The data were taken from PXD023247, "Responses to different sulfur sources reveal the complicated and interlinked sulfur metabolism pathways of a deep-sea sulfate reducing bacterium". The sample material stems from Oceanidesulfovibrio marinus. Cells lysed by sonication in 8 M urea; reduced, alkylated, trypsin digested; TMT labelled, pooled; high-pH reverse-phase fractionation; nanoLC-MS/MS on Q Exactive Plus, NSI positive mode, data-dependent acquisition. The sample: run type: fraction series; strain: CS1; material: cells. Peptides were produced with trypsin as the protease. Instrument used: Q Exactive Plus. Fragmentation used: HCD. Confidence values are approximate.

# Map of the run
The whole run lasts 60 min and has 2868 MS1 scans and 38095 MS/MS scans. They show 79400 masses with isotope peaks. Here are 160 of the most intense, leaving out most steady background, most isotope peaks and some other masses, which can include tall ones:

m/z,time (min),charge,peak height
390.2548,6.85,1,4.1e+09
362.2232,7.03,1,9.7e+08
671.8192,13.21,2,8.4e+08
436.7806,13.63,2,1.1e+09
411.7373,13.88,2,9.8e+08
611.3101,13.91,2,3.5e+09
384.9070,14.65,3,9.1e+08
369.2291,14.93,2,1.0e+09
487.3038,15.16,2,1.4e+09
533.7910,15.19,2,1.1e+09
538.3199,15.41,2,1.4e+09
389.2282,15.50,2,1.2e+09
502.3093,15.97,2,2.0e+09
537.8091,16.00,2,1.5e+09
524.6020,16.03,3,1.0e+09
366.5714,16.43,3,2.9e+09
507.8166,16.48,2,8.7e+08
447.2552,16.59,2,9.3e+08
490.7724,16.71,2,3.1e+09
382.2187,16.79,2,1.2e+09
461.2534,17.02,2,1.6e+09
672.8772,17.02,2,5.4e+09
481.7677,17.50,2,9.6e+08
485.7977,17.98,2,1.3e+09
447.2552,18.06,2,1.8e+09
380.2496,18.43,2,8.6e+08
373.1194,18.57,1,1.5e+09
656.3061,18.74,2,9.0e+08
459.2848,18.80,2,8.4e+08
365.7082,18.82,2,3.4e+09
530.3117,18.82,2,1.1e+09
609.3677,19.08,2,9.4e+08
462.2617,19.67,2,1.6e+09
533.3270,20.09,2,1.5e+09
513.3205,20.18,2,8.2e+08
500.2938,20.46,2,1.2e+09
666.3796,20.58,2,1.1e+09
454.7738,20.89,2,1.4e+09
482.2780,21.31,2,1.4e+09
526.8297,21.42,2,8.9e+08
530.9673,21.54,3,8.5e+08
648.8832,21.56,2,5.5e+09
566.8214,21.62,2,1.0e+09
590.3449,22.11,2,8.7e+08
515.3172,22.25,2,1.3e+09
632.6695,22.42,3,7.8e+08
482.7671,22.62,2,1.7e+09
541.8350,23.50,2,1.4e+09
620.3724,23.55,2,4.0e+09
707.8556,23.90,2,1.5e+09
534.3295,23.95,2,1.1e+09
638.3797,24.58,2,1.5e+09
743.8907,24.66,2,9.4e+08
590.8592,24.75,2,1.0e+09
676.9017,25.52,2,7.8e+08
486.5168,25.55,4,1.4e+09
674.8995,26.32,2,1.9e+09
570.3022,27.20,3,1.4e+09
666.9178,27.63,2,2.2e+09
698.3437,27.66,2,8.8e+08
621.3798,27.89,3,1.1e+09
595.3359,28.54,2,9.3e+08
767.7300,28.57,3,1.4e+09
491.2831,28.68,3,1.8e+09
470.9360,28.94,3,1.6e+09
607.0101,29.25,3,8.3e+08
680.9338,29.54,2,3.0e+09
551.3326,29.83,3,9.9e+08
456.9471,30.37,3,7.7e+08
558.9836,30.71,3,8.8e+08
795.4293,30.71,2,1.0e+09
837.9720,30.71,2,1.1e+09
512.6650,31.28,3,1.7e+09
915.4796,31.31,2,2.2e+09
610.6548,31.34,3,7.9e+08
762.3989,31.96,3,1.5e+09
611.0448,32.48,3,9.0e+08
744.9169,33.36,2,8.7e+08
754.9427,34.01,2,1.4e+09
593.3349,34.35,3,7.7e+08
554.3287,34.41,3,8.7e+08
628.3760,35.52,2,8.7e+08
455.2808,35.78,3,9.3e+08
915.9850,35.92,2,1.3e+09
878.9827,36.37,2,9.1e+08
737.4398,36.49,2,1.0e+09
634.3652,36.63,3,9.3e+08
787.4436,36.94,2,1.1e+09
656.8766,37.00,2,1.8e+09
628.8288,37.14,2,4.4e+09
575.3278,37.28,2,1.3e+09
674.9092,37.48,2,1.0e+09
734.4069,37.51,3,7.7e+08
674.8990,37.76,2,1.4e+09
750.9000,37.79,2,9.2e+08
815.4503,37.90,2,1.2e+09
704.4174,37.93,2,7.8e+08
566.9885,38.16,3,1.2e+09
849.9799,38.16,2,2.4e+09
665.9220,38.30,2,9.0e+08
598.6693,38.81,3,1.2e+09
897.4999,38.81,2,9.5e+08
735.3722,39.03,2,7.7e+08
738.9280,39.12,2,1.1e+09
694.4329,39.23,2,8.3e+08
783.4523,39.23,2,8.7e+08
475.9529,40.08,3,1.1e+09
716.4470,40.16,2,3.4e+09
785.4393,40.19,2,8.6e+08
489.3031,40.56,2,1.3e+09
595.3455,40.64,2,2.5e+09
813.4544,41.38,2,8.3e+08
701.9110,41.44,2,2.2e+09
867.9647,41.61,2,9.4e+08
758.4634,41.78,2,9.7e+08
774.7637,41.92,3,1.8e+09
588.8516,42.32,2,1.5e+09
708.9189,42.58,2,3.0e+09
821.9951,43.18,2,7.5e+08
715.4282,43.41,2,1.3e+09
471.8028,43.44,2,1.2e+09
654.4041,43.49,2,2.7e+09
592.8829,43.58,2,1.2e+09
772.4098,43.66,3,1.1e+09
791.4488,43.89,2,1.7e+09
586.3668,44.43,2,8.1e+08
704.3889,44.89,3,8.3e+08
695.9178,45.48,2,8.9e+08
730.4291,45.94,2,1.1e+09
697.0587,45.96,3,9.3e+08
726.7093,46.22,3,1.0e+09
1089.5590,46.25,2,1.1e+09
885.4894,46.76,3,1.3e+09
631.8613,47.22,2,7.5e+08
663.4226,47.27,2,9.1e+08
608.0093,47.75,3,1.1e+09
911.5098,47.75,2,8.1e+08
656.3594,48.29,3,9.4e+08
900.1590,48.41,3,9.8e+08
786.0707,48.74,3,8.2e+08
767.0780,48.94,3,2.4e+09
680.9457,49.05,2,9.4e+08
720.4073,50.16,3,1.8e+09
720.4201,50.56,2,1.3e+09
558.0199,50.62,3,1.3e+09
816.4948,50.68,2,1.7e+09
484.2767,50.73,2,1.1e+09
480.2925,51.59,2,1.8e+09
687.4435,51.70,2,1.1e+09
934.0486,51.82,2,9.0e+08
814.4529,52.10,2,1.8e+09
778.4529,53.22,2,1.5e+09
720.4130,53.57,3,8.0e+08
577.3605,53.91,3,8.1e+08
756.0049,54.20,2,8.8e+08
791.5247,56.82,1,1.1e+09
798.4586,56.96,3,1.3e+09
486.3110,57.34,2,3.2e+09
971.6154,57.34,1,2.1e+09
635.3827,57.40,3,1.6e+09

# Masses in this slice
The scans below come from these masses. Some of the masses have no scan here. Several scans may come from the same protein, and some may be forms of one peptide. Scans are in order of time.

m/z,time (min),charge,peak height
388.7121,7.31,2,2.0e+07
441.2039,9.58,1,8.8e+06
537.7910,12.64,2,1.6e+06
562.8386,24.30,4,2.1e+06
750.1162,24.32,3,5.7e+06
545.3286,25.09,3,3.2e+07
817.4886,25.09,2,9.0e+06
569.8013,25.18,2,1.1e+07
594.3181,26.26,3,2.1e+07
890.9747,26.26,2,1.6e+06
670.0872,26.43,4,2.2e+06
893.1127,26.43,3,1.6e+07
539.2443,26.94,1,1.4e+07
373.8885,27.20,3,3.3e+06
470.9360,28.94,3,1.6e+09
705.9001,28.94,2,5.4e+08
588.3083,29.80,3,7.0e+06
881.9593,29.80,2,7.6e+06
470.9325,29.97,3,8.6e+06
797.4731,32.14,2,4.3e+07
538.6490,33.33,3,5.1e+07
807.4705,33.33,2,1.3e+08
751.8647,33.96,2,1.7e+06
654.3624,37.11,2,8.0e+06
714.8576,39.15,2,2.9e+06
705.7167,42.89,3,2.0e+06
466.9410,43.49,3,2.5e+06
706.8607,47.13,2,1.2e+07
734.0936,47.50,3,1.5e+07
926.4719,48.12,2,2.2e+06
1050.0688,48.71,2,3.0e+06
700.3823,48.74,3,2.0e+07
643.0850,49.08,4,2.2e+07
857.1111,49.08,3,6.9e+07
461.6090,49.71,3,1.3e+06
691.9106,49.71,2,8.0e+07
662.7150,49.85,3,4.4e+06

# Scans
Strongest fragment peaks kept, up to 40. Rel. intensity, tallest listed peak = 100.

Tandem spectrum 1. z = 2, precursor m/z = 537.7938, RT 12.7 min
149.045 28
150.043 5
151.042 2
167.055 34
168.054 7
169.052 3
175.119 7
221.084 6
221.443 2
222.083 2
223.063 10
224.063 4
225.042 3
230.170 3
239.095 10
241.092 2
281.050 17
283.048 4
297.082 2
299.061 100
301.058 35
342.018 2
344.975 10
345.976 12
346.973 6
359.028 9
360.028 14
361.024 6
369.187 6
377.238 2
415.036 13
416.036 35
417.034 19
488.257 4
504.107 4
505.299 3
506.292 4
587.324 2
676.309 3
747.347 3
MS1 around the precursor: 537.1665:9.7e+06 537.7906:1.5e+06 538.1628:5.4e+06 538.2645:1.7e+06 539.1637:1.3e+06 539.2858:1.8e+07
Rank 1: no reliable match

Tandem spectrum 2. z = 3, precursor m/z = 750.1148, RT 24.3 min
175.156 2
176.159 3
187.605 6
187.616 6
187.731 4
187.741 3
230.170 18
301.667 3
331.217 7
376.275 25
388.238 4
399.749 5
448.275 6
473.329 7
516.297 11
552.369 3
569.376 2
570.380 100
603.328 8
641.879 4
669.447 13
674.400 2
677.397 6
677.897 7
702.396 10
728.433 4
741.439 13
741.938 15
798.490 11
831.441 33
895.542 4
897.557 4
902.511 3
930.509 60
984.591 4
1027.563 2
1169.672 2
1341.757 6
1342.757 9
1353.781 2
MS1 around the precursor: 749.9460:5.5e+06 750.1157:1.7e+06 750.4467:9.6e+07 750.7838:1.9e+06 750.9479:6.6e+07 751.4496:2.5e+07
Rank 1: [TMT6plex]-DAAK[TMT6plex]PAAQAAPPPEVK[TMT6plex]
Conf.: highly likely, 90%
Other contenders: -
Peaks accounted for:
230.170 → cleaved tag
376.275 → y1
388.238 → a2
399.749 → y5++
448.275 → y6++
641.879 → b9++
677.397 → b10++
677.897 → b10++ isotope
798.490 → y5
895.542 → y6
1353.781 → b10
Probable co-eluting peptide: [TMT6plex]-TGQSVEVPPK[TMT6plex]/2 at m/z 750.45, with y2 473.329, b3 516.297, y3 570.380, b4 603.328, y4 669.447, b5 702.396, b6 831.441, y6 897.557, b7 930.509, y7 984.591, b8 1027.563, y9 1169.672

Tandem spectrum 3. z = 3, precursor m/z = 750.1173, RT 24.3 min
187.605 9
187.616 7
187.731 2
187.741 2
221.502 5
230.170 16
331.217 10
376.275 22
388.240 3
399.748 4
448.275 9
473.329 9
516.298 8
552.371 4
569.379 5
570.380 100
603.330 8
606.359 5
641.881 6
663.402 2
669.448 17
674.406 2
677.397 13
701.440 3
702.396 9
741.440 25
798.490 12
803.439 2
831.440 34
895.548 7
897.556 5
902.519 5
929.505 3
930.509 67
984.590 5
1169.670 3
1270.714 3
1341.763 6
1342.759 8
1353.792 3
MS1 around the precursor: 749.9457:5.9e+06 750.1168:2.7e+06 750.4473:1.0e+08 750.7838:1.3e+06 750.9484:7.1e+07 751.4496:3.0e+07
Same precursor as scan 2 and at about the same time. The peaks in common include scan 2's b9++, b10, b10++, y1, y5, y5++, y6 and y6++.
Rank 1: [TMT6plex]-DAAK[TMT6plex]PAAQAAPPPEVK[TMT6plex]
Conf.: highly likely, 90%
Other contenders: -
Peaks accounted for:
230.170 → cleaved tag
376.275 → y1
388.240 → a2
399.748 → y5++
448.275 → y6++
606.359 → b8++
641.881 → b9++
677.397 → b10++
701.440 → y4
798.490 → y5
895.548 → y6
1353.792 → b10
Probable co-eluting peptide: [TMT6plex]-TGQSVEVPPK[TMT6plex]/2 at m/z 750.45, with y2 473.329, b3 516.298, y3 570.380, b4 603.330, y4 669.448, b5 702.396, b6 831.440, y6 897.556, b7 930.509, y7 984.590, y9 1169.670

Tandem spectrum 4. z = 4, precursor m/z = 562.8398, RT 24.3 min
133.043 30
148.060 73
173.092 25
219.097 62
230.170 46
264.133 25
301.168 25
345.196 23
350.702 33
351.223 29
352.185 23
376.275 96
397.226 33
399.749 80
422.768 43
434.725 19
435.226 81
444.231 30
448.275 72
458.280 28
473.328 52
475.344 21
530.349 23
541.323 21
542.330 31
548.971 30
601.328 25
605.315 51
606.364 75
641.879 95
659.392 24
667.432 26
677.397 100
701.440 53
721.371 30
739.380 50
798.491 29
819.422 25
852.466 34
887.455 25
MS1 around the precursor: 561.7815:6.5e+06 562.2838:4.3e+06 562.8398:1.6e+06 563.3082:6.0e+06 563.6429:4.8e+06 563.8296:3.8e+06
The same neutral mass as scan 3, at another charge and at about the same time. Shared peaks include that scan's b8++, b9++, b10++, y1, y4, y5, y5++ and y6++.
Rank 1: [TMT6plex]-DAAK[TMT6plex]PAAQAAPPPEVK[TMT6plex]
Conf.: almost certain, 99%
Other contenders: -
Peaks accounted for:
230.170 → cleaved tag
345.196 → b1
351.223 → y4++
376.275 → y1
399.749 → y5++
422.768 → b4++
448.275 → y6++
475.344 → y2
542.330 → b7++
606.364 → b8++
641.879 → b9++
677.397 → b10++
701.440 → y4
798.491 → y5

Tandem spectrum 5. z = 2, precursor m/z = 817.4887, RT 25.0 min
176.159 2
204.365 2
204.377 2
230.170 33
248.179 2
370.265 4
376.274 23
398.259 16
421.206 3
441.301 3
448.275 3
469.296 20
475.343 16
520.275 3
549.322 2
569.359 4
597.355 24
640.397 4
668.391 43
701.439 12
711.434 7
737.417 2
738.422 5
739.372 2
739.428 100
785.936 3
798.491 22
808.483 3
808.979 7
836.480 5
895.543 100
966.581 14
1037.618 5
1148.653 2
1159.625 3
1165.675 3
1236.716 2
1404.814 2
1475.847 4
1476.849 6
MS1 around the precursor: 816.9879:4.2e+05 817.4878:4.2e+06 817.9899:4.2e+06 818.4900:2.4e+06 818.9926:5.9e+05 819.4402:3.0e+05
Compared with scan 2, the neutral mass is about 614.36 Da lighter. The peaks in common include scan 2's y1, y5, y6 and y6++. Shifted by that mass: that scan's b10 to 739.428 (b6 here).
Rank 1: [TMT6plex]-PAAQAAPPPEVK[TMT6plex]
Conf.: almost certain, 99%
Other contenders: -
Peaks accounted for:
230.170 → cleaved tag
370.265 → a2
376.274 → y1
398.259 → b2
421.206 → internal-PPPE
441.301 → a3
448.275 → y6++
469.296 → b3
475.343 → y2
520.275 → internal-PPPEV
569.359 → a4
597.355 → b4
640.397 → a5
668.391 → b5
701.439 → y4
711.434 → a6
739.428 → b6
798.491 → y5
808.483 → prec-H2O++
808.979 → prec-NH3++
836.480 → b7
895.543 → y6
966.581 → y7
1037.618 → y8
1148.653 → y9-NH3
1159.625 → b10
1165.675 → y9
1236.716 → y10

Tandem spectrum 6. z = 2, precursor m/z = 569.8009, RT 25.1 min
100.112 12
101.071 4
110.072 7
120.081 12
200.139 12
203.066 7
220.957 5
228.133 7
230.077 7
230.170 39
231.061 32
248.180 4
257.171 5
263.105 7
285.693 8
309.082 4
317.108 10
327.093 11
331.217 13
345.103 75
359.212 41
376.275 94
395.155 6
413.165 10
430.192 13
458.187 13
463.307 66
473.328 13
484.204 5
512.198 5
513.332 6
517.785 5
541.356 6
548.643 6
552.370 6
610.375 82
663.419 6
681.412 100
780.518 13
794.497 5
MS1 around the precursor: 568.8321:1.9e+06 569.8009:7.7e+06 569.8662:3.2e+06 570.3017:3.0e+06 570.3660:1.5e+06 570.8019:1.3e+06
Rank 1: DDNIAFSK[TMT6plex]
Conf.: almost certain, 99%
Other contenders: -
Peaks accounted for:
120.081 → immonium F
200.139 → internal-NI-CO
203.066 → a2
228.133 → internal-NI
230.077 → internal-DN
230.170 → cleaved tag
231.061 → b2
317.108 → a3
327.093 → b3-H2O
345.103 → b3
376.275 → y1
430.192 → a4
458.187 → b4
463.307 → y2
512.198 → b5-NH3
610.375 → y3
681.412 → y4
794.497 → y5

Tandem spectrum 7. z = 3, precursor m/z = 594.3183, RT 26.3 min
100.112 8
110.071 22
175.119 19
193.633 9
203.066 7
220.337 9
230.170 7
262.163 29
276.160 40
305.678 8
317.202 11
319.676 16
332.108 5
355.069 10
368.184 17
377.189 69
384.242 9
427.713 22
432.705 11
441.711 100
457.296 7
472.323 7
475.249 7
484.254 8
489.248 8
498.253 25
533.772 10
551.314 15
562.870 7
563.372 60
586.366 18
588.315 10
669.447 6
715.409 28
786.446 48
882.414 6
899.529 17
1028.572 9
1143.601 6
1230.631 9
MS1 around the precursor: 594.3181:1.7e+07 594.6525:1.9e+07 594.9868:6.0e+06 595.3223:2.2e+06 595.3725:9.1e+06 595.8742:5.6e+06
Rank 1: [TMT6plex]-SPHSDELAENALIR
Conf.: almost certain, 99%
Other contenders: -
Peaks accounted for:
110.071 → immonium H
175.119 → y1
203.066 → internal-SD
230.170 → cleaved tag
276.160 → b3++
317.202 → b1
319.676 → b4++
332.108 → internal-SDE
368.184 → b5-H2O++
377.189 → b5++
432.705 → b6-H2O++
441.711 → b6++
472.323 → y4
489.248 → b7-H2O++
498.253 → b7++
533.772 → b8++
551.314 → b3
586.366 → y5
588.315 → prec-H2O+++
715.409 → y6
786.446 → y7
882.414 → b6
899.529 → y8
1028.572 → y9
1143.601 → y10
1230.631 → y11

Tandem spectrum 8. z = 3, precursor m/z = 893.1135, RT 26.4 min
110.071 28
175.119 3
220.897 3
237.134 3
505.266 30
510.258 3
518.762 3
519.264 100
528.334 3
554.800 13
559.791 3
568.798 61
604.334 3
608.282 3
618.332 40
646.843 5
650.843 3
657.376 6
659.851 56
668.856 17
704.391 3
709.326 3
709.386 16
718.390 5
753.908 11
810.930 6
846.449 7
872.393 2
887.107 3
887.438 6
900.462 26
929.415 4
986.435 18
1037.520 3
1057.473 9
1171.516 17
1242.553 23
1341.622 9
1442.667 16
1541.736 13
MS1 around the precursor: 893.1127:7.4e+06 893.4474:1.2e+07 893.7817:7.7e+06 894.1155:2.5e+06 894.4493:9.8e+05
Rank 1: [TMT6plex]-AAGVEAGDHVVTVANAGGYTTTAC[Carbamidomethyl]R
Conf.: almost certain, 99%
Other contenders: -
Peaks accounted for:
110.071 → immonium H
175.119 → y1
237.134 → internal-HV
510.258 → b9-H2O++
519.264 → b9++
528.334 → b4
559.791 → b10-H2O++
568.798 → b10++
608.282 → y5
618.332 → b11++
657.376 → b5
659.851 → b12-H2O++
668.856 → b12++
709.326 → y6
709.386 → b13-H2O++
718.390 → b13++
753.908 → b14++
810.930 → b15++
846.449 → b16++
872.393 → y7
887.107 → prec-H2O+++
887.438 → prec-NH3+++
900.462 → b8
929.415 → y8
986.435 → y9
1037.520 → b9
1057.473 → y10
1171.516 → y11
1242.553 → y12
1341.622 → y13
1442.667 → y14
1541.736 → y15

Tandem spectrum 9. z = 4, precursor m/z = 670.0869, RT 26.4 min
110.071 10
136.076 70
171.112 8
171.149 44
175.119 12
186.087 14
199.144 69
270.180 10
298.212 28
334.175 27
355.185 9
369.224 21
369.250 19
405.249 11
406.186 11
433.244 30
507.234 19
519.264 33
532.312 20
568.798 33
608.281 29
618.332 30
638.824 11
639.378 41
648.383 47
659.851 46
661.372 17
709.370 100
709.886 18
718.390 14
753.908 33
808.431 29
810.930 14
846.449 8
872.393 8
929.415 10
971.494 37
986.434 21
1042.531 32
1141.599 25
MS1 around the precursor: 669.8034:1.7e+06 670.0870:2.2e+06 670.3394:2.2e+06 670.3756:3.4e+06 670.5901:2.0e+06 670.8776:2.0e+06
The same neutral mass as scan 8, in a different charge state and at about the same time. Recurring here: scan 8's b14++, b15++, b16++, y1, y5, y7, y8 and y9.
Rank 1: [TMT6plex]-AAGVEAGDHVVTVANAGGYTTTAC[Carbamidomethyl]R
Conf.: almost certain, 99%
Other contenders: -
Peaks accounted for:
110.071 → immonium H
136.076 → immonium Y
171.112 → internal-VA
171.149 → internal-VV-CO
175.119 → y1
186.087 → internal-AN
199.144 → internal-VV
406.186 → y3
507.234 → y4
519.264 → b9++
568.798 → b10++
608.281 → y5
618.332 → b11++
659.851 → b12-H2O++
718.390 → b13++
753.908 → b14++
810.930 → b15++
846.449 → b16++
872.393 → y7
929.415 → y8
986.434 → y9

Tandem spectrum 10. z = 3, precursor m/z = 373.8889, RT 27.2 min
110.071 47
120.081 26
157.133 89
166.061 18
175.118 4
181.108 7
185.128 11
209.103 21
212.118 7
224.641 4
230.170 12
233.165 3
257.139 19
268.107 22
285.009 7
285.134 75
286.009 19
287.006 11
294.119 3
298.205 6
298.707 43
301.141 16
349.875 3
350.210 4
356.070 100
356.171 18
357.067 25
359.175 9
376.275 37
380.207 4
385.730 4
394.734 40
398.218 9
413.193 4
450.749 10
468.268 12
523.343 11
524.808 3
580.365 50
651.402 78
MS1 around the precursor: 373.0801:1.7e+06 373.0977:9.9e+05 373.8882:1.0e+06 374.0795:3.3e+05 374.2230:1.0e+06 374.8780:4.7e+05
Rank 1: ALFHAGFK[TMT6plex]
Conf.: almost certain, 99%
Other contenders: -
Peaks accounted for:
110.071 → immonium H
120.081 → immonium F
157.133 → a2
181.108 → internal-HA-CO
185.128 → b2
209.103 → internal-HA
230.170 → cleaved tag
257.139 → internal-FH-CO
285.134 → internal-FH
350.210 → y7+++
356.171 → internal-FHA
376.275 → y1
394.734 → y5++
398.218 → internal-LFH
413.193 → internal-FHAG
468.268 → y6++
523.343 → y2
524.808 → y7++
580.365 → y3
651.402 → y4

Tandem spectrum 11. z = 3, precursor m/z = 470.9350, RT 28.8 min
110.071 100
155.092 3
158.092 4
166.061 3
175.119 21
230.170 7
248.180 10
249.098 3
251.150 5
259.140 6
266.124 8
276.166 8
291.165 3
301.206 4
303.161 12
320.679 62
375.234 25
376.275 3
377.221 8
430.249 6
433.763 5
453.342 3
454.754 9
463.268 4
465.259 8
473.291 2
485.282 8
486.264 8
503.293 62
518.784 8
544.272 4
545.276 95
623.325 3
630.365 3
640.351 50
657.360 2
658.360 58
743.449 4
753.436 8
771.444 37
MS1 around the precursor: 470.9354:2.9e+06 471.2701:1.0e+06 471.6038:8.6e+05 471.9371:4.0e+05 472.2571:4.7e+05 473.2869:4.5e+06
Rank 1: [TMT6plex]-AEDILHQVTR
Conf.: almost certain, 99%
Other contenders: -
Peaks accounted for:
110.071 → immonium H
158.092 → y1-NH3
175.119 → y1
230.170 → cleaved tag
251.150 → internal-LH
259.140 → y2-NH3
266.124 → internal-HQ
276.166 → y2
301.206 → b1
320.679 → y5++
375.234 → y3
377.221 → y6++
430.249 → b2
433.763 → y7++
454.754 → b6++
465.259 → prec-NH3+++
485.282 → y4-H2O
486.264 → y4-NH3
503.293 → y4
518.784 → b7++
545.276 → b3
623.325 → y5-NH3
630.365 → a4
640.351 → y5
658.360 → b4
743.449 → a5
753.436 → y6
771.444 → b5

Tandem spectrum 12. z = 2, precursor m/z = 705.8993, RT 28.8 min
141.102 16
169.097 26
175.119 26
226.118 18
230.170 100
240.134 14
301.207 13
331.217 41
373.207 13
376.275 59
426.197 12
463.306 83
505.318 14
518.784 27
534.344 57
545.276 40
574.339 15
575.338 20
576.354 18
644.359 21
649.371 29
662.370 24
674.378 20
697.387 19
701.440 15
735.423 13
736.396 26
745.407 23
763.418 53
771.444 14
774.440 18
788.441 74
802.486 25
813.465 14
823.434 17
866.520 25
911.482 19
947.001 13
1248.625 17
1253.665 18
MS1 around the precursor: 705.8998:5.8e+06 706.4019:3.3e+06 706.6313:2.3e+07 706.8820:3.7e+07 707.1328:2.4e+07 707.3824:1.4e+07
The same neutral mass as scan 11, at another charge and at about the same time. Shared peaks include scan 11's b1, b3, b5, b7++ and y1.
Rank 1: [TMT6plex]-AEDILHQVTR
Conf.: almost certain, 99%
Other contenders: -
Peaks accounted for:
175.119 → y1
230.170 → cleaved tag
301.207 → b1
518.784 → b7++
545.276 → b3
697.387 → prec-NH3++
735.423 → y6-H2O
771.444 → b5
866.520 → y7
Probable co-eluting peptide: [TMT6plex]-TPFSTPAASEK[TMT6plex]PGAAESSDASK[TMT6plex]/4 at m/z 706.63, with y1 376.275, y2 463.306, y3 534.344, b3 575.338, y4 649.371, b4 662.370, b5 763.418, y6 823.434, y11 1248.625

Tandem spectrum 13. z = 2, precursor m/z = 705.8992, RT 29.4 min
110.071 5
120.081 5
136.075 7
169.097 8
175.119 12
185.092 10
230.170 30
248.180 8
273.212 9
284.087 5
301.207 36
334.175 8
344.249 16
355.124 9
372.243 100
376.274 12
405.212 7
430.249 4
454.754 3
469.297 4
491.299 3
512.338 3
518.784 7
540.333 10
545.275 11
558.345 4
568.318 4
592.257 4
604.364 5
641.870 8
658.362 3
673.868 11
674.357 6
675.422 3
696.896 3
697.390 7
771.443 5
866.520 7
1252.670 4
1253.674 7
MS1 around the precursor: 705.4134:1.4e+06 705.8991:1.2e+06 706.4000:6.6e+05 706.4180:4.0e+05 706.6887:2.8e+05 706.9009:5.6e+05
Same precursor as scan 12. Recurring here: scan 12's b1, b3, b5, b7++, y1 and y7.
Rank 1: [TMT6plex]-AEDILHQVTR
Conf.: almost certain, 99%
Other contenders: -
Peaks accounted for:
110.071 → immonium H
175.119 → y1
230.170 → cleaved tag
273.212 → a1
301.207 → b1
430.249 → b2
454.754 → b6++
518.784 → b7++
545.275 → b3
568.318 → b8++
658.362 → b4
696.896 → prec-H2O++
697.390 → prec-NH3++
771.443 → b5
866.520 → y7

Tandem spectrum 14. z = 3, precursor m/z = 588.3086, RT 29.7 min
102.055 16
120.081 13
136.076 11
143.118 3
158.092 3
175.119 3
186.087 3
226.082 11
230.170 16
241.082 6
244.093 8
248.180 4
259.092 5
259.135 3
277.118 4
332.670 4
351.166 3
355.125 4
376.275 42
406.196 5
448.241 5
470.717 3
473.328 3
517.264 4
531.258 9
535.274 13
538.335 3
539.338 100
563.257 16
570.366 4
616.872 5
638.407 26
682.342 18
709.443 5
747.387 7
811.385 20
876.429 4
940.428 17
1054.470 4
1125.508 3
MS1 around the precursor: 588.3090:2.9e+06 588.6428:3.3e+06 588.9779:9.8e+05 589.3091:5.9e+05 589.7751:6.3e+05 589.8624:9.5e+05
Rank 1: [TMT6plex]-M[Oxidation]ASFEENAVYK[TMT6plex]
Conf.: almost certain, 99%
Other contenders: -
Peaks accounted for:
102.055 → immonium E
120.081 → immonium F
136.076 → immonium Y
158.092 → internal-NA-CO
186.087 → internal-NA
226.082 → internal-EN-H2O
230.170 → cleaved tag
241.082 → internal-EE-H2O
244.093 → internal-EN
259.092 → internal-EE
277.118 → internal-FE
376.275 → y1
448.241 → b2
517.264 → b3-H2O
535.274 → b3
539.338 → y2
638.407 → y3
682.342 → b4
709.443 → y4
747.387 → b5-CH4SO
811.385 → b5
876.429 → b6-CH4SO
940.428 → b6
1054.470 → b7
1125.508 → b8

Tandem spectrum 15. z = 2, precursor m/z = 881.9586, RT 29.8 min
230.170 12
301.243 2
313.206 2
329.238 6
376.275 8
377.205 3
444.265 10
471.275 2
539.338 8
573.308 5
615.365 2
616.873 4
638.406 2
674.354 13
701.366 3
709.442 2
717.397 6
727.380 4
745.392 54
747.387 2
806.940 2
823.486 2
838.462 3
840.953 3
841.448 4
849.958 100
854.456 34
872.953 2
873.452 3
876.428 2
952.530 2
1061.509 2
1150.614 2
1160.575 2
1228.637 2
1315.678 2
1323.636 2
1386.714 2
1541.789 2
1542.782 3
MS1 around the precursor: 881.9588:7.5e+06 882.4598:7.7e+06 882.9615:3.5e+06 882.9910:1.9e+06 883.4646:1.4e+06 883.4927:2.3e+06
Same neutral mass as scan 14, in a different charge state and at about the same time. Shared peaks include that scan's y1, y2, y3 and y4.
Rank 1: [TMT6plex]-M[Oxidation]ASFEENAVYK[TMT6plex]
Conf.: highly likely, 90%
Other contenders: -
Peaks accounted for:
230.170 → cleaved tag
376.275 → y1
377.205 → b1
471.275 → b3-CH4SO
539.338 → y2
638.406 → y3
709.442 → y4
747.387 → b5-CH4SO
823.486 → y5
849.958 → prec-CH4SO++
872.953 → prec-H2O++
873.452 → prec-H2O++ isotope
876.428 → b6-CH4SO
952.530 → y6
1061.509 → b8-CH4SO
1160.575 → b9-CH4SO
1228.637 → y8
1315.678 → y9
1323.636 → b10-CH4SO
1386.714 → y10

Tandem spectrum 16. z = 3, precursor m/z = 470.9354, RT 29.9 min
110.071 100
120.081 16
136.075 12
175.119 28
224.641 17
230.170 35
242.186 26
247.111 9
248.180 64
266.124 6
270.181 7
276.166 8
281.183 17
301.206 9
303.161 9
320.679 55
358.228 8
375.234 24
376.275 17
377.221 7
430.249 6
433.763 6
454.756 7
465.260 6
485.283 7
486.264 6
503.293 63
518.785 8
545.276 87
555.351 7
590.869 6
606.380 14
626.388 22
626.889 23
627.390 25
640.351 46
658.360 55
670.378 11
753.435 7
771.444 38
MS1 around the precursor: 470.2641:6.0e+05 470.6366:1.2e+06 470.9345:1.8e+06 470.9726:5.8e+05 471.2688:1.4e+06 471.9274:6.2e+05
Same neutral mass as scan 12, at another charge. Shared peaks include scan 12's b1, b3, b5, b7++ and y1.
Rank 1: [TMT6plex]-AEDILHQVTR
Conf.: almost certain, 99%
Other contenders: -
Peaks accounted for:
110.071 → immonium H
175.119 → y1
230.170 → cleaved tag
266.124 → internal-HQ
276.166 → y2
301.206 → b1
320.679 → y5++
375.234 → y3
377.221 → y6++
430.249 → b2
433.763 → y7++
454.756 → b6++
465.260 → prec-NH3+++
485.283 → y4-H2O
486.264 → y4-NH3
503.293 → y4
518.785 → b7++
545.276 → b3
640.351 → y5
658.360 → b4
753.435 → y6
771.444 → b5

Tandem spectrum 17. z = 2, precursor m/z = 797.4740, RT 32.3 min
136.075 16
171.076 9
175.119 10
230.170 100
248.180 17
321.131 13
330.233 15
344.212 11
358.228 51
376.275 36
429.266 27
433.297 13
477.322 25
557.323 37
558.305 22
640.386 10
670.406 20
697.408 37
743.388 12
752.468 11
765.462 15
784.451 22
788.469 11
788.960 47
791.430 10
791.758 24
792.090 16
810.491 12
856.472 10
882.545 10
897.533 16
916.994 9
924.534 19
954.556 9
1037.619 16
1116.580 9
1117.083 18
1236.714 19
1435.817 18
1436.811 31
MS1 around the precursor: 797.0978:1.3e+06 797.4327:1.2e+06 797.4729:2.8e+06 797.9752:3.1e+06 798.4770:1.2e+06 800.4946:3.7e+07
Rank 1: [TMT6plex]-QAQLNLGYTK[TMT6plex]
Conf.: almost certain, 99%
Other contenders: -
Peaks accounted for:
136.075 → immonium Y
230.170 → cleaved tag
330.233 → a1
358.228 → b1
376.275 → y1
429.266 → b2
477.322 → y2
557.323 → b3
640.386 → y3
670.406 → b4
697.408 → y4
784.451 → b5
788.469 → prec-H2O++
788.960 → prec-NH3++
810.491 → y5
897.533 → b6
924.534 → y6
954.556 → b7
1037.619 → y7
1236.714 → y9

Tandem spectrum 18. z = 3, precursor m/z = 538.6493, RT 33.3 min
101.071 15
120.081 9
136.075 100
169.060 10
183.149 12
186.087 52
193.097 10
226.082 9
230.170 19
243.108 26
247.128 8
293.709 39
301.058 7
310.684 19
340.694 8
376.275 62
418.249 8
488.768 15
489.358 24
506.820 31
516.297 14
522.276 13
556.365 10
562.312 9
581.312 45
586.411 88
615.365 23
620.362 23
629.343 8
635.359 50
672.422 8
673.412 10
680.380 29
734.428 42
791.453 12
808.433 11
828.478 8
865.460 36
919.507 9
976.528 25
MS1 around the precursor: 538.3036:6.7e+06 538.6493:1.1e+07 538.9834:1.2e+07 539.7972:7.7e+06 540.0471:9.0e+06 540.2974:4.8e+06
Rank 1: [TMT6plex]-STYVQGYPLK[TMT6plex]
Conf.: almost certain, 99%
Other contenders: -
Peaks accounted for:
101.071 → immonium Q
136.075 → immonium Y
186.087 → internal-QG
230.170 → cleaved tag
293.709 → y3++
376.275 → y1
418.249 → b2
489.358 → y2
581.312 → b3
586.411 → y3
680.380 → b4
808.433 → b5
865.460 → b6

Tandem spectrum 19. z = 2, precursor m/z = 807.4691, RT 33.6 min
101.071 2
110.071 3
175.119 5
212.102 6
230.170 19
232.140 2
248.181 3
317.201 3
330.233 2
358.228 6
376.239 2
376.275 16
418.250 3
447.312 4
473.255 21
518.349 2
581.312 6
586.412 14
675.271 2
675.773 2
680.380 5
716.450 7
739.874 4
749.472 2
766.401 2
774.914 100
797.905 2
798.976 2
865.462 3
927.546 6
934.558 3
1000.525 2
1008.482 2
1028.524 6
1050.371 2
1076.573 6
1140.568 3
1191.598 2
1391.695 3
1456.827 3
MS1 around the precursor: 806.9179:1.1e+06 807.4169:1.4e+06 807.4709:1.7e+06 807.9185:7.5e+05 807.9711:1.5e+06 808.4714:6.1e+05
Same neutral mass as scan 18, at another charge and at about the same time. Recurring here: that scan's b2, b3, b4, b6, y1 and y3.
Rank 1: [TMT6plex]-STYVQGYPLK[TMT6plex]
Conf.: almost certain, 99%
Other contenders: -
Peaks accounted for:
101.071 → immonium Q
230.170 → cleaved tag
317.201 → b1
376.275 → y1
418.250 → b2
581.312 → b3
586.412 → y3
680.380 → b4
749.472 → y4
865.462 → b6
934.558 → y6
1000.525 → a7
1028.524 → b7

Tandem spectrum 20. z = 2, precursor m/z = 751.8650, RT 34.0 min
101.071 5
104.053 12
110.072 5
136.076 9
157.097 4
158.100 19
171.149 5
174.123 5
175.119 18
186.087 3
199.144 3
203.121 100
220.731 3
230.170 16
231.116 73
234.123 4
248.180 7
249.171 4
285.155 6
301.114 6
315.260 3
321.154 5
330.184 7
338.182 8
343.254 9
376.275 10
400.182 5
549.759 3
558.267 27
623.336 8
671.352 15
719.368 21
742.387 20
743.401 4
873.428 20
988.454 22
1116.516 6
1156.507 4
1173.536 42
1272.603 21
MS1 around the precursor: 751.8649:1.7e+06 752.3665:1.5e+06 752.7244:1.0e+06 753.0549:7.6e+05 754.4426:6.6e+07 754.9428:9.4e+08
Rank 1: MVVGQDMAIGYYR
Conf.: almost certain, 99%
Other contenders: -
Peaks accounted for:
101.071 → immonium Q
104.053 → immonium M
136.076 → immonium Y
157.097 → internal-VG
171.149 → internal-VV-CO
175.119 → y1
186.087 → internal-GQ
199.144 → internal-VV
203.121 → a2
231.116 → b2
285.155 → internal-VGQ
301.114 → internal-GQD
321.154 → y2-NH3
330.184 → b3
338.182 → y2
400.182 → internal-VGQD
549.759 → y9-H2O++
558.267 → y4
671.352 → y5
742.387 → y6
873.428 → y7
988.454 → y8
1116.516 → y9
1156.507 → y10-NH3
1173.536 → y10
1272.603 → y11

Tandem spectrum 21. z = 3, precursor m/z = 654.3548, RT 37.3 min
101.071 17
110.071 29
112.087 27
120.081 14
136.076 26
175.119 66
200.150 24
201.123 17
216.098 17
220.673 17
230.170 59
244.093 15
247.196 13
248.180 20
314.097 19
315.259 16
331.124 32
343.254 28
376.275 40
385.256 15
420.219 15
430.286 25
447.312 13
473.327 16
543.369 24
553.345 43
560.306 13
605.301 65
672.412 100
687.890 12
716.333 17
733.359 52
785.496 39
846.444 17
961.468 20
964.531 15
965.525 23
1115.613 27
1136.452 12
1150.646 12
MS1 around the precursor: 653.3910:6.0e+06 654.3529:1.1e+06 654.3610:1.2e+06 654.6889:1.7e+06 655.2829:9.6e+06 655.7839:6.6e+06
Rank 1: [TMT6plex]-TVLEISQDIQGQSTGR
Conf.: almost certain, 99%
Other contenders: -
Peaks accounted for:
101.071 → immonium Q
112.087 → immonium R-NH3
175.119 → y1
201.123 → internal-IS
216.098 → internal-SQ
230.170 → cleaved tag
244.093 → internal-QD
331.124 → internal-SQD
420.219 → y4
430.286 → b2
543.369 → b3
605.301 → y6
672.412 → b4
716.333 → y7-NH3
733.359 → y7
785.496 → b5
846.444 → y8
961.468 → y9
1115.613 → b8

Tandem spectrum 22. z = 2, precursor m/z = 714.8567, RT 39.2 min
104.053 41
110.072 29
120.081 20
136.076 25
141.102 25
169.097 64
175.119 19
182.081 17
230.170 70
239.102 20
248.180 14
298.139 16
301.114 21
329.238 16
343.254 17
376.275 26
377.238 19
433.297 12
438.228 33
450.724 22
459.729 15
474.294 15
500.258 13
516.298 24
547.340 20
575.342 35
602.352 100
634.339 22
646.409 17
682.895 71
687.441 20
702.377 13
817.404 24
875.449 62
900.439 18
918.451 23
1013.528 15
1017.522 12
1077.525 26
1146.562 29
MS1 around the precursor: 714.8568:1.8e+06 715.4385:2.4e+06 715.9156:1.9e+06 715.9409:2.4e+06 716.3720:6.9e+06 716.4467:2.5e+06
Rank 1: [TMT6plex]-M[Oxidation]VVGQDMAIGY
Conf.: almost certain, 99%
Other contenders: -
Peaks accounted for:
104.053 → immonium M
136.076 → immonium Y
182.081 → y1
230.170 → cleaved tag
239.102 → y2
301.114 → internal-GQD
575.342 → b3
875.449 → b6
1013.528 → b8-CH4SO
1077.525 → b8

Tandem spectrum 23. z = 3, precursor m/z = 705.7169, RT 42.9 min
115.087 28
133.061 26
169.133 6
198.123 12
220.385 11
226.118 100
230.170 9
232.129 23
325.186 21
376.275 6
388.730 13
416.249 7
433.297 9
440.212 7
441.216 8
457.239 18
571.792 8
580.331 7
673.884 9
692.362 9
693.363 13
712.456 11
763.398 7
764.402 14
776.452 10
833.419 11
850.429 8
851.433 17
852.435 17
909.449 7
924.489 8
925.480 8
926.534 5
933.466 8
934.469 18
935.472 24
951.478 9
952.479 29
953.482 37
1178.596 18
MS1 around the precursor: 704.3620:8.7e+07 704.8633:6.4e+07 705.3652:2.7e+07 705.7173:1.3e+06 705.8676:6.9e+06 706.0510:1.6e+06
Rank 1: [TMT6plex]-IVM[Oxidation]SSFDNLSPVM[Oxidation]GK[TMT6plex]
Conf.: highly likely, 90%
Other contenders: -
Peaks accounted for:
230.170 → cleaved tag
376.275 → y1
388.730 → y5++
433.297 → y2
580.331 → y3
712.456 → y5-CH4SO
776.452 → y5

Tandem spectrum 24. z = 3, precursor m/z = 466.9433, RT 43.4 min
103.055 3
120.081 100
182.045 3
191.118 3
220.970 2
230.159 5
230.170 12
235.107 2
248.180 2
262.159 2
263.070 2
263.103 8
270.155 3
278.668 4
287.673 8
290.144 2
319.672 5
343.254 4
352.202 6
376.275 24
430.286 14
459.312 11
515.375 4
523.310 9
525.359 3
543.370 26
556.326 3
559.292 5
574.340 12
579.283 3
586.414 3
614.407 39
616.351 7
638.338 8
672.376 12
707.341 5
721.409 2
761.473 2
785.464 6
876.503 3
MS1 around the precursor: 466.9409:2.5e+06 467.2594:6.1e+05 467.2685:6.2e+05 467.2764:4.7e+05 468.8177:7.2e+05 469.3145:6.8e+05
Rank 1: [TMT6plex]-LSLAFDM[Oxidation]K[TMT6plex]
Conf.: almost certain, 99%
Other contenders: -
Peaks accounted for:
120.081 → immonium F
230.159 → y2-CH4SO++
230.170 → cleaved tag
235.107 → internal-FD-CO
262.159 → y2++
263.070 → internal-DM[Oxidation]
263.103 → internal-FD
287.673 → y3-CH4SO++
319.672 → y3++
343.254 → b1
376.275 → y1
430.286 → b2
459.312 → y2-CH4SO
515.375 → a3
523.310 → y2
525.359 → b3-H2O
543.370 → b3
574.340 → y3-CH4SO
586.414 → a4
614.407 → b4
638.338 → y3
721.409 → y4-CH4SO
761.473 → b5
876.503 → b6

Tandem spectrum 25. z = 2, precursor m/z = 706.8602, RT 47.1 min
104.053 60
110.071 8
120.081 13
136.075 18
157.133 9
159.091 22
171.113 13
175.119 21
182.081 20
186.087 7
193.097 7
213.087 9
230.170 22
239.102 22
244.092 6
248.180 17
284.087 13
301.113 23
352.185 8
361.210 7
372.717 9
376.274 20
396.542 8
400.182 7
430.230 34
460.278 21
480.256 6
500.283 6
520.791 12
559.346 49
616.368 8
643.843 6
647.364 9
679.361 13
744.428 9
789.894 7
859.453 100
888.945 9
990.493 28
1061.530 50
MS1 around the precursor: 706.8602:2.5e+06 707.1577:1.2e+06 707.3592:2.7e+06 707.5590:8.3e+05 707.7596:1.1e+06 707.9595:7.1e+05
Compared with scan 22, the neutral mass is about 15.99 Da lighter. The peaks in common include scan 22's y1 and y2. Shifted by that mass: scan 22's b3 to 559.346, b6 to 859.453, b8 to 1061.530.
Rank 1: [TMT6plex]-MVVGQDMAIGY
Conf.: almost certain, 99%
Other contenders: -
Peaks accounted for:
104.053 → immonium M
136.075 → immonium Y
171.113 → internal-IG
182.081 → y1
186.087 → internal-GQ
230.170 → cleaved tag
239.102 → y2
244.092 → internal-QD
301.113 → internal-GQD
352.185 → y3
361.210 → b1
400.182 → internal-VGQD
460.278 → b2
559.346 → b3
616.368 → b4
744.428 → b5
859.453 → b6
990.493 → b7
1061.530 → b8

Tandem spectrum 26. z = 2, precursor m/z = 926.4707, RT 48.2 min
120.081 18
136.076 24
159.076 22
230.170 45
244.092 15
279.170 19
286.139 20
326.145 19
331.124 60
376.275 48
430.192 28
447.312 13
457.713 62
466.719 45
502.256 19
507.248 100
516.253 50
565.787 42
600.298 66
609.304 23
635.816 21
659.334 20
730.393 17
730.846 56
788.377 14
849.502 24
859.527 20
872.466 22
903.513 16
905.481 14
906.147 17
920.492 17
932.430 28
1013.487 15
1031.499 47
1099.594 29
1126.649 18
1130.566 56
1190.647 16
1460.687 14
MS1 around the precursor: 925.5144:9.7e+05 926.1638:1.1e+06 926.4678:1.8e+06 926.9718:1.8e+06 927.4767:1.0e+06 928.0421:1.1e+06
Rank 1: [TMT6plex]-HYEEGSVVSAGDLLF
Conf.: almost certain, 99%
Other contenders: -
Peaks accounted for:
120.081 → immonium F
136.076 → immonium Y
159.076 → internal-SA
230.170 → cleaved tag
244.092 → internal-AGD
279.170 → y2
286.139 → internal-GDL
331.124 → internal-SAGD
507.248 → b7-H2O++
516.253 → b7++
565.787 → b8++
600.298 → b9-H2O++
609.304 → b9++
635.816 → b10-H2O++
659.334 → b3
730.846 → b12++
788.377 → b4
932.430 → b6
1013.487 → b7-H2O
1031.499 → b7
1130.566 → b8
1460.687 → b12

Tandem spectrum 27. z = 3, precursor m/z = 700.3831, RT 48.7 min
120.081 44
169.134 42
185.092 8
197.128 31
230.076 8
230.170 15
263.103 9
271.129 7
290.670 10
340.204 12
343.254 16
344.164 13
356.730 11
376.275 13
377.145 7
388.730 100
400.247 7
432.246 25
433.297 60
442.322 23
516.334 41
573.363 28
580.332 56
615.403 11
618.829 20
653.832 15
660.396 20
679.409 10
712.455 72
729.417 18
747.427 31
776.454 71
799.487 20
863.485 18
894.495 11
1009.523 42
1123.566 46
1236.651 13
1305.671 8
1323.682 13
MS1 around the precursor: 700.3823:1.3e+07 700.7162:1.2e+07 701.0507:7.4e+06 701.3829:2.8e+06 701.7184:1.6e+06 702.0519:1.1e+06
Against scan 23, this peptide measures about 16.00 Da lighter. The peaks in common include scan 23's y1, y2, y3, y5 and y5++.
Rank 1: [TMT6plex]-IVMSSFDNLSPVM[Oxidation]GK[TMT6plex]
Conf.: almost certain, 99%
Other contenders: -
Peaks accounted for:
120.081 → immonium F
169.134 → internal-PV-CO
185.092 → internal-SP
197.128 → internal-PV
230.076 → internal-DN
230.170 → cleaved tag
263.103 → internal-FD
290.670 → y3++
340.204 → y4++
343.254 → b1
344.164 → internal-PVM[Oxidation]
356.730 → y5-CH4SO++
376.275 → y1
377.145 → internal-FDN
388.730 → y5++
400.247 → y6-CH4SO++
432.246 → y6++
433.297 → y2
442.322 → b2
516.334 → y3-CH4SO
573.363 → b3
580.332 → y3
615.403 → y4-CH4SO
660.396 → b4
712.455 → y5-CH4SO
729.417 → b5-H2O
747.427 → b5
776.454 → y5
799.487 → y6-CH4SO
863.485 → y6
894.495 → b6
1009.523 → b7
1123.566 → b8
1236.651 → b9
1305.671 → b10-H2O
1323.682 → b10

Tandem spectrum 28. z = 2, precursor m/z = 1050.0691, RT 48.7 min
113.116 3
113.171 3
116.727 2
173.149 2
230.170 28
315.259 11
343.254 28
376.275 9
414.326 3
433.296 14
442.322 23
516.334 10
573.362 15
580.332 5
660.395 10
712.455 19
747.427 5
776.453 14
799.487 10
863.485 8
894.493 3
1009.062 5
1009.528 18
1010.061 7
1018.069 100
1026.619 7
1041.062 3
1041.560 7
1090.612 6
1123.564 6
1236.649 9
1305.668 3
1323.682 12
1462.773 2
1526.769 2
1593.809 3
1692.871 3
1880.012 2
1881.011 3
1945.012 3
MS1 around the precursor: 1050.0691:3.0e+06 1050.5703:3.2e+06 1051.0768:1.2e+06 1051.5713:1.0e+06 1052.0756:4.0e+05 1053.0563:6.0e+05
Same neutral mass as scan 27, at another charge and at about the same time. The peaks in common include that scan's b8, b9, b10, y1, y2, y3, y5 and y6.
Rank 1: [TMT6plex]-IVMSSFDNLSPVM[Oxidation]GK[TMT6plex]
Conf.: almost certain, 99%
Other contenders: -
Peaks accounted for:
230.170 → cleaved tag
315.259 → a1
343.254 → b1
376.275 → y1
414.326 → a2
433.296 → y2
442.322 → b2
516.334 → y3-CH4SO
573.362 → b3
580.332 → y3
660.395 → b4
712.455 → y5-CH4SO
747.427 → b5
776.453 → y5
799.487 → y6-CH4SO
863.485 → y6
894.493 → b6
1009.528 → b7
1018.069 → prec-CH4SO++
1026.619 → y8-CH4SO
1041.062 → prec-H2O++
1041.560 → prec-NH3++
1090.612 → y8
1123.564 → b8
1236.649 → b9
1305.668 → b10-H2O
1323.682 → b10
1462.773 → y12-CH4SO
1526.769 → y12
1593.809 → y13-CH4SO
1692.871 → y14-CH4SO

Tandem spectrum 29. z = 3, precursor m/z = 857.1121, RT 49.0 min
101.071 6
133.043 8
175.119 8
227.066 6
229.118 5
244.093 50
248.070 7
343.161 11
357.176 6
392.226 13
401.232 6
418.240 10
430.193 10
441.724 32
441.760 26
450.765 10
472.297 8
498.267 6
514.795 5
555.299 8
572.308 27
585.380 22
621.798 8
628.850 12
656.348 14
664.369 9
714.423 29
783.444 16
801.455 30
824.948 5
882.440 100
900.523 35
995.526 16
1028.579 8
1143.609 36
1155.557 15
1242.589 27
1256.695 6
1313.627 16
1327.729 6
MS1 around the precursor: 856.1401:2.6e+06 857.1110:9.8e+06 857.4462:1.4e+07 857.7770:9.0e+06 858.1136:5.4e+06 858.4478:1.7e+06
Rank 1: [TMT6plex]-ELIESVQDLASC[Carbamidomethyl]LPETHSGVR
Conf.: almost certain, 99%
Other contenders: -
Peaks accounted for:
101.071 → immonium Q
133.043 → immonium C(cam)
175.119 → y1
229.118 → internal-DL
244.093 → internal-QD
248.070 → internal-SC[Carbamidomethyl]
343.161 → internal-VQD
357.176 → internal-QDL
418.240 → y4
430.193 → internal-SVQD
441.724 → y8++
472.297 → b2
498.267 → y9++
555.299 → y5
585.380 → b3
621.798 → y11++
656.348 → y6
714.423 → b4
783.444 → b5-H2O
801.455 → b5
882.440 → y8
900.523 → b6
995.526 → y9
1028.579 → b7
1143.609 → b8
1155.557 → y10
1242.589 → y11
1256.695 → b9
1313.627 → y12
1327.729 → b10

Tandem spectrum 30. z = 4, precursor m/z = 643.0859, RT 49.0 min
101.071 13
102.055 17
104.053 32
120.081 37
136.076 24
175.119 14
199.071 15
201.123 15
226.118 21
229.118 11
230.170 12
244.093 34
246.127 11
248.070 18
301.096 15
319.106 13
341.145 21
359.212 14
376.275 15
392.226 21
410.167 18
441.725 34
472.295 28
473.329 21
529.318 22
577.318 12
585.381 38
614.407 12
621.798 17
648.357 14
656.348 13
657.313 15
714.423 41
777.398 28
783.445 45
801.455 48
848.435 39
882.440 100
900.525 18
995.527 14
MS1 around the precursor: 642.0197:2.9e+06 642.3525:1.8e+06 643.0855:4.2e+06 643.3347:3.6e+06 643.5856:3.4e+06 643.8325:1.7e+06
The same neutral mass as scan 29, at another charge and at about the same time. The peaks in common include that scan's b5, b6, y1, y6, y8, y8++, y9 and y11++.
Rank 1: [TMT6plex]-ELIESVQDLASC[Carbamidomethyl]LPETHSGVR
Conf.: almost certain, 99%
Other contenders: -
Peaks accounted for:
101.071 → immonium Q
102.055 → immonium E
175.119 → y1
201.123 → internal-DL-CO
229.118 → internal-DL
230.170 → cleaved tag
244.093 → internal-QD
248.070 → internal-SC[Carbamidomethyl]
301.096 → internal-ASC[Carbamidomethyl]-H2O
319.106 → internal-ASC[Carbamidomethyl]
359.212 → b1
441.725 → y8++
472.295 → b2
585.381 → b3
621.798 → y11++
656.348 → y6
657.313 → y12++
714.423 → b4
783.445 → b5-H2O
801.455 → b5
882.440 → y8
900.525 → b6
995.527 → y9

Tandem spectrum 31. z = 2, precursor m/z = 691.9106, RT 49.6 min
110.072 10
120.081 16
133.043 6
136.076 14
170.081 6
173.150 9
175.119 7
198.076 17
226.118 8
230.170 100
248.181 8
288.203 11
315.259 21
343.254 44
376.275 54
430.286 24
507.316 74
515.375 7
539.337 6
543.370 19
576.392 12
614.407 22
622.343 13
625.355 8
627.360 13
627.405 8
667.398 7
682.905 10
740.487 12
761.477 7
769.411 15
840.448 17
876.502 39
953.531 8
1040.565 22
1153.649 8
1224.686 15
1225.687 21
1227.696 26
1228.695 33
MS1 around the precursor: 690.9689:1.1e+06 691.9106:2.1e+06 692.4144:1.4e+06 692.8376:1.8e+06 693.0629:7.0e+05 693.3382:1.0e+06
Relative to scan 24, the neutral mass is about 16.00 Da lighter. The peaks in common include scan 24's b1, b2, b3, b4, b5, b6 and y1. Shifted by that mass: that scan's y2 to 507.316, y3 to 622.343.
Rank 1: [TMT6plex]-LSLAFDMK[TMT6plex]
Conf.: almost certain, 99%
Other contenders: -
Peaks accounted for:
120.081 → immonium F
230.170 → cleaved tag
315.259 → a1
343.254 → b1
376.275 → y1
430.286 → b2
507.316 → y2
515.375 → a3
543.370 → b3
614.407 → b4
622.343 → y3
682.905 → prec-H2O++
761.477 → b5
769.411 → y4
840.448 → y5
876.502 → b6
953.531 → y6
1040.565 → y7

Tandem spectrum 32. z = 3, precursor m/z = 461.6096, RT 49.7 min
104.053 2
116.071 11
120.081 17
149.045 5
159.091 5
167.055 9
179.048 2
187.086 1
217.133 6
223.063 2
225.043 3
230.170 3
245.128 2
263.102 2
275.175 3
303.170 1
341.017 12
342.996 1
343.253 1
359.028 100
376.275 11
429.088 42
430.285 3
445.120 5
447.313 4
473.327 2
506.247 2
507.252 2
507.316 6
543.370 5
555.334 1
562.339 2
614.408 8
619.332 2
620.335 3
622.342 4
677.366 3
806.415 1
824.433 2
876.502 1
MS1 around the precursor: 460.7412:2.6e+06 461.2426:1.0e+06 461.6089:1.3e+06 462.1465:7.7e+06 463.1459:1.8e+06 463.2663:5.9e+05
The same neutral mass as scan 31, at another charge and at about the same time. Shared peaks include that scan's b1, b2, b3, b4, b6, y1, y2 and y3.
Rank 1: [TMT6plex]-LSLAFDMK[TMT6plex]
Conf.: almost certain, 99%
Other contenders: -
Peaks accounted for:
104.053 → immonium M
120.081 → immonium F
230.170 → cleaved tag
343.253 → b1
376.275 → y1
430.285 → b2
507.316 → y2
543.370 → b3
614.408 → b4
622.342 → y3
876.502 → b6

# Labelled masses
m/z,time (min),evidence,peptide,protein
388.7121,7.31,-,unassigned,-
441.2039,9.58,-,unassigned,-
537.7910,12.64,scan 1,unassigned,-
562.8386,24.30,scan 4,[TMT6plex]-DAAK[TMT6plex]PAAQAAPPPEVK[TMT6plex],Efflux RND transporter periplasmic adaptor subunit (A0A6P1ZHR5)
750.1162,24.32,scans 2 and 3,[TMT6plex]-DAAK[TMT6plex]PAAQAAPPPEVK[TMT6plex],Efflux RND transporter periplasmic adaptor subunit (A0A6P1ZHR5)
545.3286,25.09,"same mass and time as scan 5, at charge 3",[TMT6plex]-PAAQAAPPPEVK[TMT6plex],Efflux RND transporter periplasmic adaptor subunit (A0A6P1ZHR5)
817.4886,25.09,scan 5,[TMT6plex]-PAAQAAPPPEVK[TMT6plex],Efflux RND transporter periplasmic adaptor subunit (A0A6P1ZHR5)
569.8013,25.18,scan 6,DDNIAFSK[TMT6plex],Uncharacterized protein (A0ABX6NGD6)
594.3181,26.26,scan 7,[TMT6plex]-SPHSDELAENALIR,Uncharacterized protein (A0ABX6NGD6)
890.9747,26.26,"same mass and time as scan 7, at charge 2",[TMT6plex]-SPHSDELAENALIR,Uncharacterized protein (A0ABX6NGD6)
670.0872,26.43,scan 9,[TMT6plex]-AAGVEAGDHVVTVANAGGYTTTAC[Carbamidomethyl]R,DegT/DnrJ/EryC1/StrS family aminotransferase (A0ABX6NJ23)
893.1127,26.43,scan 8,[TMT6plex]-AAGVEAGDHVVTVANAGGYTTTAC[Carbamidomethyl]R,DegT/DnrJ/EryC1/StrS family aminotransferase (A0ABX6NJ23)
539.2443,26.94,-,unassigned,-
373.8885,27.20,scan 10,ALFHAGFK[TMT6plex],Uncharacterized protein (A0ABX6NGD6)
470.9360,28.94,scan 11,[TMT6plex]-AEDILHQVTR,Bacteriocin (A0A6P1ZMJ8)
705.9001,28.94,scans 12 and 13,[TMT6plex]-AEDILHQVTR,Bacteriocin (A0A6P1ZMJ8)
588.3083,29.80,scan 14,[TMT6plex]-M[Oxidation]ASFEENAVYK[TMT6plex],Bacteriocin (A0A6P1ZMJ8)
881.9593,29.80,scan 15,[TMT6plex]-M[Oxidation]ASFEENAVYK[TMT6plex],Bacteriocin (A0A6P1ZMJ8)
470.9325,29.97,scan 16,[TMT6plex]-AEDILHQVTR,Bacteriocin (A0A6P1ZMJ8)
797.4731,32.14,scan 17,[TMT6plex]-QAQLNLGYTK[TMT6plex],Efflux RND transporter periplasmic adaptor subunit (A0A6P1ZHR5)
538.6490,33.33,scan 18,[TMT6plex]-STYVQGYPLK[TMT6plex],Bacteriocin (A0A6P1ZMJ8)
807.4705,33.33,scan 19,[TMT6plex]-STYVQGYPLK[TMT6plex],Bacteriocin (A0A6P1ZMJ8)
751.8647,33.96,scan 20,MVVGQDMAIGYYR,Bacteriocin (A0A6P1ZMJ8)
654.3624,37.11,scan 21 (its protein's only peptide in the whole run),[TMT6plex]-TVLEISQDIQGQSTGR,Mechanosensitive ion channel family protein (A0A6P1ZJP4) (rests on one peptide)
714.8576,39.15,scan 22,[TMT6plex]-M[Oxidation]VVGQDMAIGY,Bacteriocin (A0A6P1ZMJ8)
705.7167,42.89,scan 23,[TMT6plex]-IVM[Oxidation]SSFDNLSPVM[Oxidation]GK[TMT6plex],Uncharacterized protein (A0ABX6NGD6)
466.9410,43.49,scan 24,[TMT6plex]-LSLAFDM[Oxidation]K[TMT6plex],Uncharacterized protein (A0ABX6NGD6)
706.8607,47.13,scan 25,[TMT6plex]-MVVGQDMAIGY,Bacteriocin (A0A6P1ZMJ8)
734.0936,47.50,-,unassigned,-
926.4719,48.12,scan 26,[TMT6plex]-HYEEGSVVSAGDLLF,Efflux RND transporter periplasmic adaptor subunit (A0A6P1ZHR5)
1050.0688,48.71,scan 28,[TMT6plex]-IVMSSFDNLSPVM[Oxidation]GK[TMT6plex],Uncharacterized protein (A0ABX6NGD6)
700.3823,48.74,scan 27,[TMT6plex]-IVMSSFDNLSPVM[Oxidation]GK[TMT6plex],Uncharacterized protein (A0ABX6NGD6)
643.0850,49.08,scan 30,[TMT6plex]-ELIESVQDLASC[Carbamidomethyl]LPETHSGVR,Uncharacterized protein (A0ABX6NGD6)
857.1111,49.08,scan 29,[TMT6plex]-ELIESVQDLASC[Carbamidomethyl]LPETHSGVR,Uncharacterized protein (A0ABX6NGD6)
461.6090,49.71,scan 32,[TMT6plex]-LSLAFDMK[TMT6plex],Uncharacterized protein (A0ABX6NGD6)
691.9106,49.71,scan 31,[TMT6plex]-LSLAFDMK[TMT6plex],Uncharacterized protein (A0ABX6NGD6)
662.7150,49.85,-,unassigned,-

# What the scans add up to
- Scans 2, 3, 4, 5, 17 and 26: 4 peptides of Efflux RND transporter periplasmic adaptor subunit (DQK91_15645, A0A6P1ZHR5). These scans cover residues 40-55, 94-108 and 180-189 of its 420 residues.
- Scans 6, 7, 10, 23, 24, 27, 28, 29, 30, 31 and 32: 6 peptides of Uncharacterized protein (E8L03_10545, A0ABX6NGD6). These scans cover residues 10-24, 87-94, 127-134, 165-172, 300-313 and 316-336 of its 387 residues.
- Scans 11, 12, 13, 14, 15, 16, 18, 19, 20, 22 and 25: 5 peptides of Bacteriocin (DQK91_03030, A0A6P1ZMJ8). These scans cover residues 112-122, 147-156, 183-192 and 224-236 of its 267 residues.